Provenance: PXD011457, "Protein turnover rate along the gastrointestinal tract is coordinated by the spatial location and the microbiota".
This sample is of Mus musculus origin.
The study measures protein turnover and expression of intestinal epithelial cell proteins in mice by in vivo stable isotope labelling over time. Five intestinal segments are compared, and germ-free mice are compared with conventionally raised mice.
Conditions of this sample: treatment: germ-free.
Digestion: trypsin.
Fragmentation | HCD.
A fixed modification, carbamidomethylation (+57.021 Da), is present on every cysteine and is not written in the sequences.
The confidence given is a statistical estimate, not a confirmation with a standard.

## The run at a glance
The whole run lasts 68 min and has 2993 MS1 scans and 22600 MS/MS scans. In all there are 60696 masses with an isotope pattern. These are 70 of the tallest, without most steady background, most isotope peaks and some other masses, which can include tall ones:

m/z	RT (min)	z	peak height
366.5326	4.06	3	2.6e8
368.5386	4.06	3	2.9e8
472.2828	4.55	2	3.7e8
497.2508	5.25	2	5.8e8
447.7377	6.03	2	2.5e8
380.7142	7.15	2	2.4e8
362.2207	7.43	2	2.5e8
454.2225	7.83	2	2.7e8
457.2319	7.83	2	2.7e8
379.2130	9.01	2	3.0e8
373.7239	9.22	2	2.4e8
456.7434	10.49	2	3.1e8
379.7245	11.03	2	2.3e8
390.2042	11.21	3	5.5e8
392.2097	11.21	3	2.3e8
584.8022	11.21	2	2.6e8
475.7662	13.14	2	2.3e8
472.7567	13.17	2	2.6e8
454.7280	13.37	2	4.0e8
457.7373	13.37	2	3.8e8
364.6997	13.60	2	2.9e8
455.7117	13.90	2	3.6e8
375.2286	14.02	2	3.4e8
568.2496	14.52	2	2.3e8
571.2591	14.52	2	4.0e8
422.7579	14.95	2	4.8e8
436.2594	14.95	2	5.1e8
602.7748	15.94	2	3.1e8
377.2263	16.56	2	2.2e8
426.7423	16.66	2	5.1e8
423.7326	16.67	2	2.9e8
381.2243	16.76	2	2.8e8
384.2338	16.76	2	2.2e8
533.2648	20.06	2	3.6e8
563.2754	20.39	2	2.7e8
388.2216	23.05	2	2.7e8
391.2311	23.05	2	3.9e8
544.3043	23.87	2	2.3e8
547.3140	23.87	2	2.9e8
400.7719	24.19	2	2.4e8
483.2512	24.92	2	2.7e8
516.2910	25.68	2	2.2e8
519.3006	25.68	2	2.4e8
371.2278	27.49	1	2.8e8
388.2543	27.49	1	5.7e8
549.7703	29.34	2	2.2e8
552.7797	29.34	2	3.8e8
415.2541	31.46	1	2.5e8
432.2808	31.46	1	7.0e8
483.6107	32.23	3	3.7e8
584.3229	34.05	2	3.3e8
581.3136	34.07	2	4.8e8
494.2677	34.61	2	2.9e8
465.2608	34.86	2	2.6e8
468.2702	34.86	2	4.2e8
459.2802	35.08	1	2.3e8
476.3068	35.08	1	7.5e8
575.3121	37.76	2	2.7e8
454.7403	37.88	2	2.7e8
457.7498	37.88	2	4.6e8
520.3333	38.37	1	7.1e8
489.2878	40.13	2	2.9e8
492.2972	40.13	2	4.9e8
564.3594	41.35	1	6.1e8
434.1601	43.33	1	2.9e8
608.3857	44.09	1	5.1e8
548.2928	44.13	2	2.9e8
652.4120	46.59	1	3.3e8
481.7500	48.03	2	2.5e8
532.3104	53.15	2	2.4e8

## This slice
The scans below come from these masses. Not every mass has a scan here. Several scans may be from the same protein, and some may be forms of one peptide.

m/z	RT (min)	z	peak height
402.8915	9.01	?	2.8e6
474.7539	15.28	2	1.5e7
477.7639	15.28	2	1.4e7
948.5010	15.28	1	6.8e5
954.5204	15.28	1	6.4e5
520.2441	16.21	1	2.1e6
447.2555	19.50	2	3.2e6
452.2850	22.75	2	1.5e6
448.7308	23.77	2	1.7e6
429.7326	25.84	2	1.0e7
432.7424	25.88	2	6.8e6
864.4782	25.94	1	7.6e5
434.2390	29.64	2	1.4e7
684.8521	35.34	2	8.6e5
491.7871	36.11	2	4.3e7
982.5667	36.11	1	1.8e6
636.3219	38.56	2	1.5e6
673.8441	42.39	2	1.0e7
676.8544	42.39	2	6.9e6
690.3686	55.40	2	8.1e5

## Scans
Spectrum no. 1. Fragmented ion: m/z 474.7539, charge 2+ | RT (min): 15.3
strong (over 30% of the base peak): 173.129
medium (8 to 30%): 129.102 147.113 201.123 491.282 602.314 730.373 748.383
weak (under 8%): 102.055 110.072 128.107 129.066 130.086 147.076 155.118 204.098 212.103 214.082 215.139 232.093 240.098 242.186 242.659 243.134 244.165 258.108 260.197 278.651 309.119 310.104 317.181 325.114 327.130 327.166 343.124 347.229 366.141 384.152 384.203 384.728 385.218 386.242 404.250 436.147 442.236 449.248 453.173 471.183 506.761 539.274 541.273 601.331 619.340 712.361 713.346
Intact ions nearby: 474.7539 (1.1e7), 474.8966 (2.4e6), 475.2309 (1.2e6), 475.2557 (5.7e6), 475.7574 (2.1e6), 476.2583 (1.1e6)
Ion assignments: 102.055 is imm E; 129.102 is y1-H2O; 130.086 is y1-NH3; 147.113 is y1; 173.129 is a2; 201.123 is b2; 214.082 is int(SGS-H2O); 215.139 is int(LE-CO); 232.093 is int(SGS); 240.098 is int(EQ-H2O); 242.186 is y2-H2O; 243.134 is int(LE); 258.108 is int(EQ); 260.197 is y2; 347.229 is y3; 386.242 is y4-H2O; 404.250 is y4; 491.282 is y5; 601.331 is y6-H2O; 602.314 is y6-NH3; 619.340 is y6; 730.373 is y7-H2O; 748.383 is y7
Sequence: SLEQSGSLK
Posterior probability: 0.99
Close rivals: n/a
From: Lambda-crystallin homolog (Cryl1, Q99KP3)

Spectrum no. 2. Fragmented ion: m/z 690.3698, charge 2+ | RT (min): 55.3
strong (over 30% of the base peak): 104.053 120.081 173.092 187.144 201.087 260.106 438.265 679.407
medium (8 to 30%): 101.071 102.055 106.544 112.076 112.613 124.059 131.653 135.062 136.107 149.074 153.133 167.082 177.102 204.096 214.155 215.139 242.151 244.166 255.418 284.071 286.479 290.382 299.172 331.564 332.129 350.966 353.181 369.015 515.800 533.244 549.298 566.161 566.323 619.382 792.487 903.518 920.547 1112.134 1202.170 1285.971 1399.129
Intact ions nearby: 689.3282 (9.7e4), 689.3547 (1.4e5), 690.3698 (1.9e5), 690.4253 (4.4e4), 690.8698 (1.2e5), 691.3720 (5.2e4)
Ion assignments: 101.071 is imm Q; 102.055 is imm E; 104.053 is imm M; 136.107 is y1-NH3; 153.133 is y1; 173.092 is a2; 201.087 is b2; 214.155 is int(QI-CO); 242.151 is int(QI); 260.106 is int(MQ); 299.172 is int(LQG); 332.129 is b3; 438.265 is y4; 515.800 is y9-H2O^2; 549.298 is y5-NH3; 566.323 is y5; 679.407 is y6; 792.487 is y7; 903.518 is y8-NH3; 920.547 is y8
Sequence: AEMQQILQGLDK(+6)
Posterior probability: 0.99
Close rivals: n/a
From: Argininosuccinate lyase (Asl, Q91YI0)

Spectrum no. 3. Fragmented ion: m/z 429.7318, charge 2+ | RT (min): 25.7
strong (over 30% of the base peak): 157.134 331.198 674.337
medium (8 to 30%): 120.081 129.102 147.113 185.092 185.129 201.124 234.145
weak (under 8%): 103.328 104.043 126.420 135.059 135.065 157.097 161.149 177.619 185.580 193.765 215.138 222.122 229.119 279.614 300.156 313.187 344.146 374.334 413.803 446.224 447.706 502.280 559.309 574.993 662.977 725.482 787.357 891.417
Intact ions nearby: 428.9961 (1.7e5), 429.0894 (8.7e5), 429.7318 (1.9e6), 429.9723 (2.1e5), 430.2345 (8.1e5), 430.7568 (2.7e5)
Ion assignments: 129.102 is y1-H2O; 147.113 is y1; 157.097 is int(PS-CO); 157.134 is a2; 185.092 is int(PS); 185.129 is b2; 201.124 is int(LD-CO); 229.119 is int(LD); 234.145 is y2; 300.156 is b3; 313.187 is y3-H2O; 331.198 is y3; 344.146 is int(DLD); 446.224 is y4; 559.309 is y5; 674.337 is y6
Sequence: ALDLDPSK
Posterior probability: 0.99
Close rivals: n/a
From: 3-ketoacyl-CoA thiolase, mitochondrial (Acaa2, Q8BWT1)

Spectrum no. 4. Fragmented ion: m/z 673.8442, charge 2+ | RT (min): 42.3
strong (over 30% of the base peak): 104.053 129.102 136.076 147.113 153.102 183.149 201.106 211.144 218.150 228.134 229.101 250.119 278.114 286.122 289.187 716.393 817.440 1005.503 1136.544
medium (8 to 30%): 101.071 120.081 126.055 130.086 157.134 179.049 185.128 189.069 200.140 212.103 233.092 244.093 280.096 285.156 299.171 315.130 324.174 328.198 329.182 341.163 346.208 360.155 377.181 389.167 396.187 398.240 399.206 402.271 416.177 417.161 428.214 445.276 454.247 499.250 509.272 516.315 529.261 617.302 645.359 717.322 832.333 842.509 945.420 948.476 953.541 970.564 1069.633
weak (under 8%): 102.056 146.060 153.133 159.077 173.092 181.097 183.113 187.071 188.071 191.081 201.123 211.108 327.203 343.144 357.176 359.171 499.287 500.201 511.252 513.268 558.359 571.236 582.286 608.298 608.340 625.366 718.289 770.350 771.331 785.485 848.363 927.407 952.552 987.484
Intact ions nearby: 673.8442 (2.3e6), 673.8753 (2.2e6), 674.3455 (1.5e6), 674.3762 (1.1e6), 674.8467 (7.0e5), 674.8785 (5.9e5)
Ion assignments: 102.056 is imm E; 104.053 is imm M; 129.102 is y1-H2O; 130.086 is y1-NH3; 147.113 is y1; 183.149 is a2; 200.140 is y2-H2O; 201.123 is y2-NH3; 211.144 is b2; 218.150 is y2; 286.122 is int(PMG); 289.187 is y3; 299.171 is int(NLA); 315.130 is int(AEN); 324.174 is b3-H2O; 357.176 is int(ENL); 399.206 is b4; 402.271 is y4; 416.177 is int(TAEN); 417.161 is int(PMGM); 428.214 is int(AENL); 499.287 is y5-NH3; 516.315 is y5; 608.298 is y12-H2O^2; 617.302 is y12^2; 645.359 is y6; 716.393 is y7; 817.440 is y8; 927.407 is b9-H2O; 945.420 is b9; 948.476 is y9; 987.484 is y10-H2O; 1005.503 is y10; 1136.544 is y11
Sequence: LPMGMTAENLAAK
Posterior probability: 0.99
Close rivals: n/a
From: 3-ketoacyl-CoA thiolase, mitochondrial (Acaa2, Q8BWT1)
Probable co-eluting peptide: NYVQGINLVQAK (2+), giving 278.114 is b2; 346.208 is y3; 377.181 is b3; 445.276 is y4; 558.359 is y5; 785.485 is y7; 842.509 is y8; 970.564 is y9; 1069.633 is y10

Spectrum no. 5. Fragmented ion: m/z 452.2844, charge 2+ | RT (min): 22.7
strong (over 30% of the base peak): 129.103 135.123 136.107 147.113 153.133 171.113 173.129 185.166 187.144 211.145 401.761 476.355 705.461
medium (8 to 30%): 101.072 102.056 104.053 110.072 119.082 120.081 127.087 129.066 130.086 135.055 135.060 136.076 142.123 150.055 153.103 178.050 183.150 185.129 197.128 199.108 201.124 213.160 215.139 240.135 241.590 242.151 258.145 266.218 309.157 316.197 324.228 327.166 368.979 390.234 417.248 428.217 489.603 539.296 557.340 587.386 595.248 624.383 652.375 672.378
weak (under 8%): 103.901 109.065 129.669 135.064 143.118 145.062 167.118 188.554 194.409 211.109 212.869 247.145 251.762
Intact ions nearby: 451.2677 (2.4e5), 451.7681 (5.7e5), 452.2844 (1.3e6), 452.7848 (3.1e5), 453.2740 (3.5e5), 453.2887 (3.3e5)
Ion assignments: 101.072 is imm Q; 135.123 is y1-H2O; 136.107 is y1-NH3; 153.133 is y1; 171.113 is a2; 199.108 is b2; 266.218 is y2; 309.157 is int(PTQ-H2O); 324.228 is int(PLL); 327.166 is int(PTQ); 401.761 is y7^2; 428.217 is b4; 476.355 is y4; 587.386 is y5-NH3; 705.461 is y6
Sequence: TPTQPLLK(+6)
Posterior probability: 0.99
Close rivals: n/a
From: Solute carrier family 12 member 2 (Slc12a2, P55012)

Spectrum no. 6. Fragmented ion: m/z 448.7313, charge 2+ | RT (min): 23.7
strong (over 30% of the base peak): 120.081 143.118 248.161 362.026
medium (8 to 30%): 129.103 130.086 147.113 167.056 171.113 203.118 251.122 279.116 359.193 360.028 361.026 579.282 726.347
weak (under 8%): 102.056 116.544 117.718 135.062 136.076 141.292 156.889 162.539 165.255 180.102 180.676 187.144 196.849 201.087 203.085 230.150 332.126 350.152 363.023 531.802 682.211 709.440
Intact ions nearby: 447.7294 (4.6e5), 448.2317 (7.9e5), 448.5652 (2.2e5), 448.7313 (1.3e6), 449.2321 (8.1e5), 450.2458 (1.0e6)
Ion assignments: 102.056 is imm E; 120.081 is imm F; 129.103 is y1-H2O; 130.086 is y1-NH3; 143.118 is a2; 147.113 is y1; 171.113 is b2; 201.087 is int(AE); 203.085 is int(MA); 230.150 is y2-H2O; 248.161 is y2; 251.122 is int(FM-CO); 279.116 is int(FM); 332.126 is int(MAE); 350.152 is int(FMA); 359.193 is y3-H2O; 579.282 is y5; 726.347 is y6
Sequence: AVFMAETK
Posterior probability: 0.65
Close rivals: anything else (prob. 0.35)
From: Argininosuccinate lyase (Asl, Q91YI0), if the peptide is right

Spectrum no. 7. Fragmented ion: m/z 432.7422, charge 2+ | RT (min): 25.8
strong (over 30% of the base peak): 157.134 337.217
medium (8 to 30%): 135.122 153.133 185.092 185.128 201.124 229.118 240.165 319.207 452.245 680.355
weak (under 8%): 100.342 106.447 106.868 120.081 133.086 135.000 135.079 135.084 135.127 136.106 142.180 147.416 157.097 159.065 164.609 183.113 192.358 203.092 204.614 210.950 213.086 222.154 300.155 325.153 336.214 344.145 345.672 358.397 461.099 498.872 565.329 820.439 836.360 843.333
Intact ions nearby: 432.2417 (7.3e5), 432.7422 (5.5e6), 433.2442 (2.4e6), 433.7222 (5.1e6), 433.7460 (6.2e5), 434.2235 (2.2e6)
Compared with scan 3, this peptide measures about 6.02 Da heavier. Shared peaks include scan 3's b2 and b3. Shifted by that mass: scan 3's y1 to 153.133, y2 to 240.165, y3 to 337.217, y4 to 452.245, y5 to 565.329.
Ion assignments: 135.122 is y1-H2O; 136.106 is y1-NH3; 153.133 is y1; 157.097 is int(PS-CO); 157.134 is a2; 185.092 is int(PS); 185.128 is b2; 201.124 is int(LD-CO); 213.086 is int(DP); 222.154 is y2-H2O; 229.118 is int(LD); 240.165 is y2; 300.155 is b3; 319.207 is y3-H2O; 337.217 is y3; 344.145 is int(DLD); 452.245 is y4; 565.329 is y5; 680.355 is y6
Sequence: ALDLDPSK(+6)
Posterior probability: 0.99
Close rivals: n/a
From: 3-ketoacyl-CoA thiolase, mitochondrial (Acaa2, Q8BWT1)

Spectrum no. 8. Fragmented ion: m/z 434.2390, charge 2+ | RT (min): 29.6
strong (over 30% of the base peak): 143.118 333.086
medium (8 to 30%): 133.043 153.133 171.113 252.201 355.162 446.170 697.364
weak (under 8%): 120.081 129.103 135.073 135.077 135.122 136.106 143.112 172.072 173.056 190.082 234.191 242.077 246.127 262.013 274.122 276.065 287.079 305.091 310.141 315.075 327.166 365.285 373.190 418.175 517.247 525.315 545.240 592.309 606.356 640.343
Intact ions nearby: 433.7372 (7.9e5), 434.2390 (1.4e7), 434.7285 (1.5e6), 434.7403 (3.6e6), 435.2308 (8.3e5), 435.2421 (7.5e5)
Ion assignments: 133.043 is imm C(cam); 135.122 is y1-H2O; 136.106 is y1-NH3; 143.118 is a2; 153.133 is y1; 171.113 is b2; 173.056 is int(GD); 234.191 is y2-H2O; 246.127 is int(CL-CO); 252.201 is y2; 274.122 is int(CL); 276.065 is int(DC); 333.086 is int(GDC); 365.285 is y3; 373.190 is int(CLV); 446.170 is int(LGDC); 525.315 is y4; 640.343 is y5; 697.364 is y6
Sequence: GLGDCLVK(+6)
Posterior probability: 0.99
Close rivals: n/a
From: ADP/ATP translocase 2 (Slc25a5, P51881)

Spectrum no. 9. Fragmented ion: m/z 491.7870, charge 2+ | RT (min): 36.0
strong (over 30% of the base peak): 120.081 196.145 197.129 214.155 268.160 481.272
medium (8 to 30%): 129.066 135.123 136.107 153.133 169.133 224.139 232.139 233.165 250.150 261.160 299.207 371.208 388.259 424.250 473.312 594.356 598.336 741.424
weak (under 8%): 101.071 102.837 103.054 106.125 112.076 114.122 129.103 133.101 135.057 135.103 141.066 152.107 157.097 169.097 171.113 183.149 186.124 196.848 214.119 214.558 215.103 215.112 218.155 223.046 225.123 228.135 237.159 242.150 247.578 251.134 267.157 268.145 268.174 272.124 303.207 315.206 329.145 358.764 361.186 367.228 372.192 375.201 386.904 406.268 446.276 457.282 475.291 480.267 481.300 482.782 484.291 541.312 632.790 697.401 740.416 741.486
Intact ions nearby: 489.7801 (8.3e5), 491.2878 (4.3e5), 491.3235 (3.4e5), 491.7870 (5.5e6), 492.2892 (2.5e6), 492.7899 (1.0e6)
Ion assignments: 101.071 is a1; 120.081 is imm F; 129.103 is int(GV-CO); 135.123 is y1-H2O; 136.107 is y1-NH3; 153.133 is y1; 157.097 is int(GV); 171.113 is int(LG); 214.119 is int(GGV); 214.155 is a2; 215.103 is int(VD); 224.139 is b2-H2O; 225.123 is b2-NH3; 228.135 is int(LGG); 233.165 is int(IF-CO); 242.150 is b2; 250.150 is y2-H2O; 251.134 is y2-NH3; 261.160 is int(IF); 268.160 is y2; 272.124 is int(GVD); 329.145 is int(GGVD); 367.228 is y3; 372.192 is b3-NH3; 375.201 is int(FLGG); 424.250 is y4; 481.272 is y5; 482.782 is p-H2O^2; 484.291 is b4-H2O; 541.312 is b5-H2O; 594.356 is y6; 598.336 is b6-H2O; 697.401 is b7-H2O; 741.424 is y7
Sequence: QIFLGGVDK(+6)
Posterior probability: 0.99
Close rivals: n/a
From: ADP/ATP translocase 2 (Slc25a5, P51881)

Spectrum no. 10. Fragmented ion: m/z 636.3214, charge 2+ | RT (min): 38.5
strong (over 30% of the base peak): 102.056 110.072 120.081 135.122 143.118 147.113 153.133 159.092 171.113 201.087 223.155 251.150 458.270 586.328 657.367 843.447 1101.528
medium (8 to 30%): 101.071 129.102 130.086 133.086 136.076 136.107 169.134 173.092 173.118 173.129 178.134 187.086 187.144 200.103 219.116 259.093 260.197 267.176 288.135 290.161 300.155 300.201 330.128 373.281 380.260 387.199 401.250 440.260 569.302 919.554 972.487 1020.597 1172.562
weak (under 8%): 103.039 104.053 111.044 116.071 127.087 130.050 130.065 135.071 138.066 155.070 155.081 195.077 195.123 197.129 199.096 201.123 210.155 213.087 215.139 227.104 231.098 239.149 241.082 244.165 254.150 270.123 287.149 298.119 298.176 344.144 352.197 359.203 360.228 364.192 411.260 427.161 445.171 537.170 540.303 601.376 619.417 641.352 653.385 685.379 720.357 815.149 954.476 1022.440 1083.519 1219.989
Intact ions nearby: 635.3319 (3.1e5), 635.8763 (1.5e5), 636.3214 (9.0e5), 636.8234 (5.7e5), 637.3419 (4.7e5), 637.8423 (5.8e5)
Ion assignments: 101.071 is imm Q; 102.056 is imm E; 120.081 is imm F; 135.122 is y1-H2O; 136.107 is y1-NH3; 143.118 is a2; 153.133 is y1; 159.092 is imm W; 171.113 is b2; 173.092 is int(AE-CO); 200.103 is int(AQ); 201.087 is int(AE); 231.098 is int(EE-CO); 241.082 is int(EE-H2O); 259.093 is int(EE); 300.155 is b3; 300.201 is y2; 330.128 is int(AEE); 401.250 is y3; 427.161 is int(EEW-H2O); 440.260 is y4-H2O; 445.171 is int(EEW); 458.270 is y4; 569.302 is y5-NH3; 586.328 is y5; 657.367 is y6; 843.447 is y7; 954.476 is y8-H2O; 972.487 is y8; 1083.519 is y9-H2O; 1101.528 is y9; 1172.562 is y10
Sequence: VAEEWAQGTFK(+6)
Posterior probability: 0.99
Close rivals: n/a
From: Argininosuccinate lyase (Asl, Q91YI0)

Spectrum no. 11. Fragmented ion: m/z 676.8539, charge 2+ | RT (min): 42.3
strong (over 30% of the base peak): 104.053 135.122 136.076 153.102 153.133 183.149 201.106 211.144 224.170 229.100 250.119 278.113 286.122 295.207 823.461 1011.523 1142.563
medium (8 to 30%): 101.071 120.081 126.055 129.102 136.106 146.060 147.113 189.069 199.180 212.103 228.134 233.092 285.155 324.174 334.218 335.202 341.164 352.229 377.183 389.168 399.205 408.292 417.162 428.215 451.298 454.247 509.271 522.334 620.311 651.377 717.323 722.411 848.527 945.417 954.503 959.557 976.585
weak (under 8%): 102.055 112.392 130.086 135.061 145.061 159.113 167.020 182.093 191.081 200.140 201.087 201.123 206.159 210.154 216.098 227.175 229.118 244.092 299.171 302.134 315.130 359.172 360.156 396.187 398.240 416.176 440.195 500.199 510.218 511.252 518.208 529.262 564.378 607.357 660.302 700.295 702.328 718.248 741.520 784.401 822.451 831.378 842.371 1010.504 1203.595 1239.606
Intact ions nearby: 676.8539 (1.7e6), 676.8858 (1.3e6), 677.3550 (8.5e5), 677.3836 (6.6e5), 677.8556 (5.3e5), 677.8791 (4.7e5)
Compared with scan 4, this peptide measures about 6.02 Da heavier. Shared peaks include scan 4's b2, b4 and b9. Shifted by that mass: that scan's y1 to 153.133, y2 to 224.170, y3 to 295.207, y4 to 408.292, y5 to 522.334.
Ion assignments: 102.055 is imm E; 104.053 is imm M; 135.122 is y1-H2O; 136.106 is y1-NH3; 153.133 is y1; 183.149 is a2; 206.159 is y2-H2O; 211.144 is b2; 224.170 is y2; 286.122 is int(PMG); 295.207 is y3; 299.171 is int(NLA); 302.134 is int(TAE); 315.130 is int(AEN); 324.174 is b3-H2O; 399.205 is b4; 408.292 is y4; 416.176 is int(TAEN); 417.162 is int(PMGM); 428.215 is int(AENL); 518.208 is int(PMGMT); 522.334 is y5; 620.311 is y12^2; 651.377 is y6; 702.328 is b7; 722.411 is y7; 823.461 is y8; 831.378 is b8; 945.417 is b9; 954.503 is y9; 1011.523 is y10; 1142.563 is y11; 1239.606 is y12
Sequence: LPMGMTAENLAAK(+6)
Posterior probability: 0.99
Close rivals: n/a
From: 3-ketoacyl-CoA thiolase, mitochondrial (Acaa2, Q8BWT1)

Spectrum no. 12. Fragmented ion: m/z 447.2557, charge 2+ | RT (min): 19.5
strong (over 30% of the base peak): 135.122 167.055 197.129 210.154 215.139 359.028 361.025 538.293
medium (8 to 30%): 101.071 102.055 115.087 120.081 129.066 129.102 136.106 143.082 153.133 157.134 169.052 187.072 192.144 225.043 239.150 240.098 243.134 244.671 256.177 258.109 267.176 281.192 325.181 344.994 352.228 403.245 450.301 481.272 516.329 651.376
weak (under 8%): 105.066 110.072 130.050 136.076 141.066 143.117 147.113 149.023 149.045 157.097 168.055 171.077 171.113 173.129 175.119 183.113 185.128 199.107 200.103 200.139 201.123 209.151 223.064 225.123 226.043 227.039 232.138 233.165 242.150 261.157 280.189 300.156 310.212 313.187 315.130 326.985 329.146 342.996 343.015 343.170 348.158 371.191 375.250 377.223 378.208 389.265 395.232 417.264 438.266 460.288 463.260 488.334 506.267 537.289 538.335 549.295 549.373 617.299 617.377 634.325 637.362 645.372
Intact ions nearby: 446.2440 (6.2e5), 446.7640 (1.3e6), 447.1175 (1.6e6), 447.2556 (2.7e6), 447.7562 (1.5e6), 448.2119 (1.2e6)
Ion assignments: 102.055 is a1; 135.122 is y1-H2O; 136.106 is y1-NH3; 153.133 is y1; 192.144 is y2-H2O; 200.103 is int(AAG); 210.154 is y2; 215.139 is a2; 225.123 is b2-H2O; 240.098 is int(GEA-H2O); 243.134 is b2; 258.109 is int(GEA); 281.192 is y3; 300.156 is int(IGE); 329.146 is int(GEAA); 352.228 is y4; 371.191 is int(IGEA); 395.232 is b4-H2O; 463.260 is y5-H2O; 481.272 is y5; 538.293 is y6; 651.376 is y7
Sequence: ELIGEAAGK(+6)
Posterior probability: 0.99
Close rivals: n/a
From: Argininosuccinate lyase (Asl, Q91YI0)

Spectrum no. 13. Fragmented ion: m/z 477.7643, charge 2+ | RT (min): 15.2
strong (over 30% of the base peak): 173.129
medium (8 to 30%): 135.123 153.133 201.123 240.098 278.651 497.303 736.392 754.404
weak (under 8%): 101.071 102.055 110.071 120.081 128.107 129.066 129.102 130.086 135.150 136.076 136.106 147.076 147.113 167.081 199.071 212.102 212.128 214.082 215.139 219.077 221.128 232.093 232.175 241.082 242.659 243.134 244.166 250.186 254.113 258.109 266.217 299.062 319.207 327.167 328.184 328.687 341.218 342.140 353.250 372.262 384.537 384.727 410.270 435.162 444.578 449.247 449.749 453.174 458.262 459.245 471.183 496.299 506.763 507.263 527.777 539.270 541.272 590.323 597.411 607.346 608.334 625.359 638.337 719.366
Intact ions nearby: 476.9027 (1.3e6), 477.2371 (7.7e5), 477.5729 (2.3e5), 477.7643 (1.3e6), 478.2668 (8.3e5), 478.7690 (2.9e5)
Against scan 1, the neutral mass is about 6.02 Da heavier. Shared peaks include scan 1's b2. Moved by the same mass: that scan's y1 to 153.133, y2 to 266.217, y3 to 353.250, y4 to 410.270, y5 to 497.303.
Ion assignments: 101.071 is imm Q; 102.055 is imm E; 135.123 is y1-H2O; 136.106 is y1-NH3; 153.133 is y1; 173.129 is a2; 201.123 is b2; 214.082 is int(SGS-H2O); 215.139 is int(LE-CO); 232.093 is int(SGS); 240.098 is int(EQ-H2O); 243.134 is int(LE); 258.109 is int(EQ); 266.217 is y2; 353.250 is y3; 410.270 is y4; 497.303 is y5; 607.346 is y6-H2O; 608.334 is y6-NH3; 625.359 is y6; 736.392 is y7-H2O; 754.404 is y7
Sequence: SLEQSGSLK(+6)
Posterior probability: 0.99
Close rivals: n/a
From: Lambda-crystallin homolog (Cryl1, Q99KP3)

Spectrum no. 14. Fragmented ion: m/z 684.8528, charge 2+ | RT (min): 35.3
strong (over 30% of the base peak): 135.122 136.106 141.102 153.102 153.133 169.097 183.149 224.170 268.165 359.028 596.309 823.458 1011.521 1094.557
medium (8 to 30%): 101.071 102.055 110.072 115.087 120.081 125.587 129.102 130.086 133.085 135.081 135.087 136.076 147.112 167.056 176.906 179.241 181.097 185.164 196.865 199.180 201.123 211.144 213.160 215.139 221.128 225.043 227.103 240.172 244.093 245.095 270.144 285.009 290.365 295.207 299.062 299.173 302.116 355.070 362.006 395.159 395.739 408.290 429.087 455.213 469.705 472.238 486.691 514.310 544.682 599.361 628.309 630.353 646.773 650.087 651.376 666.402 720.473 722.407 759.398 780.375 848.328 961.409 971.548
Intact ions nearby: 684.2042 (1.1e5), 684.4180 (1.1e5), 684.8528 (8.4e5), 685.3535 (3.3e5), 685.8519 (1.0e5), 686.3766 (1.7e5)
Relative to scan 11, this peptide measures about 16.00 Da heavier. Recurring here: scan 11's y1, y2, y3, y4, y6, y7, y8 and y10. Shifted by that mass, divided by the ion's charge: that scan's b9 to 961.409, y12^2 to 628.309.
Ion assignments: 102.055 is imm E; 135.122 is y1-H2O; 136.106 is y1-NH3; 153.133 is y1; 183.149 is a2; 211.144 is b2; 224.170 is y2; 295.207 is y3; 299.173 is int(NLA); 302.116 is int(PM(ox)G); 408.290 is y4; 596.309 is y12-CH4SO^2; 628.309 is y12^2; 651.376 is y6; 722.407 is y7; 823.458 is y8; 961.409 is b9; 1011.521 is y10; 1094.557 is y11-CH4SO
Sequence: LPM(ox)GMTAENLAAK(+6)
Posterior probability: 0.98
Close rivals: n/a
From: 3-ketoacyl-CoA thiolase, mitochondrial (Acaa2, Q8BWT1)

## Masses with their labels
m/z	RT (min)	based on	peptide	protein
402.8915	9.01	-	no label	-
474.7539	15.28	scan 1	SLEQSGSLK	Cryl1
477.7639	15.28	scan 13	SLEQSGSLK(+6)	Cryl1
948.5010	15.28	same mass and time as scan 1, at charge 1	SLEQSGSLK	Cryl1
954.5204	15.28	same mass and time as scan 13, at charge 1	SLEQSGSLK(+6)	Cryl1
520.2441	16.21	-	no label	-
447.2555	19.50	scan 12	ELIGEAAGK(+6)	Asl
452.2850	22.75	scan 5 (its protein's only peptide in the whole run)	TPTQPLLK(+6)	Slc12a2 (rests on one peptide)
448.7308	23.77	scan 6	AVFMAETK (uncertain)	Asl, if the peptide is right
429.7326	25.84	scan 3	ALDLDPSK	Acaa2
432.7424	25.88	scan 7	ALDLDPSK(+6)	Acaa2
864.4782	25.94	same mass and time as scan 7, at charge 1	ALDLDPSK(+6)	Acaa2
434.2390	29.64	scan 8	GLGDCLVK(+6)	Slc25a5
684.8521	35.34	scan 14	LPM(ox)GMTAENLAAK(+6)	Acaa2
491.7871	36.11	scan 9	QIFLGGVDK(+6)	Slc25a5
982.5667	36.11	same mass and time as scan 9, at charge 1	QIFLGGVDK(+6)	Slc25a5
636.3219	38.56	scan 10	VAEEWAQGTFK(+6)	Asl
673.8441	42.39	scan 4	LPMGMTAENLAAK	Acaa2
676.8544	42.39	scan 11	LPMGMTAENLAAK(+6)	Acaa2
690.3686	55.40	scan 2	AEMQQILQGLDK(+6)	Asl

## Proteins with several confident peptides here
- Scans 2, 10 and 12: 3 peptides of Argininosuccinate lyase (Asl, Q91YI0). These scans cover residues 58-80 and 98-106 of its 464 residues. Scan 6 may belong here too.
- Scans 3, 4, 7, 11 and 14: 2 peptides of 3-ketoacyl-CoA thiolase, mitochondrial (Acaa2, Q8BWT1). These scans cover residues 159-171 and 333-340 of its 397 residues.
- Scans 8 and 9: 2 peptides of ADP/ATP translocase 2 (Slc25a5, P51881). These scans cover residues 97-105 and 156-163 of its 298 residues.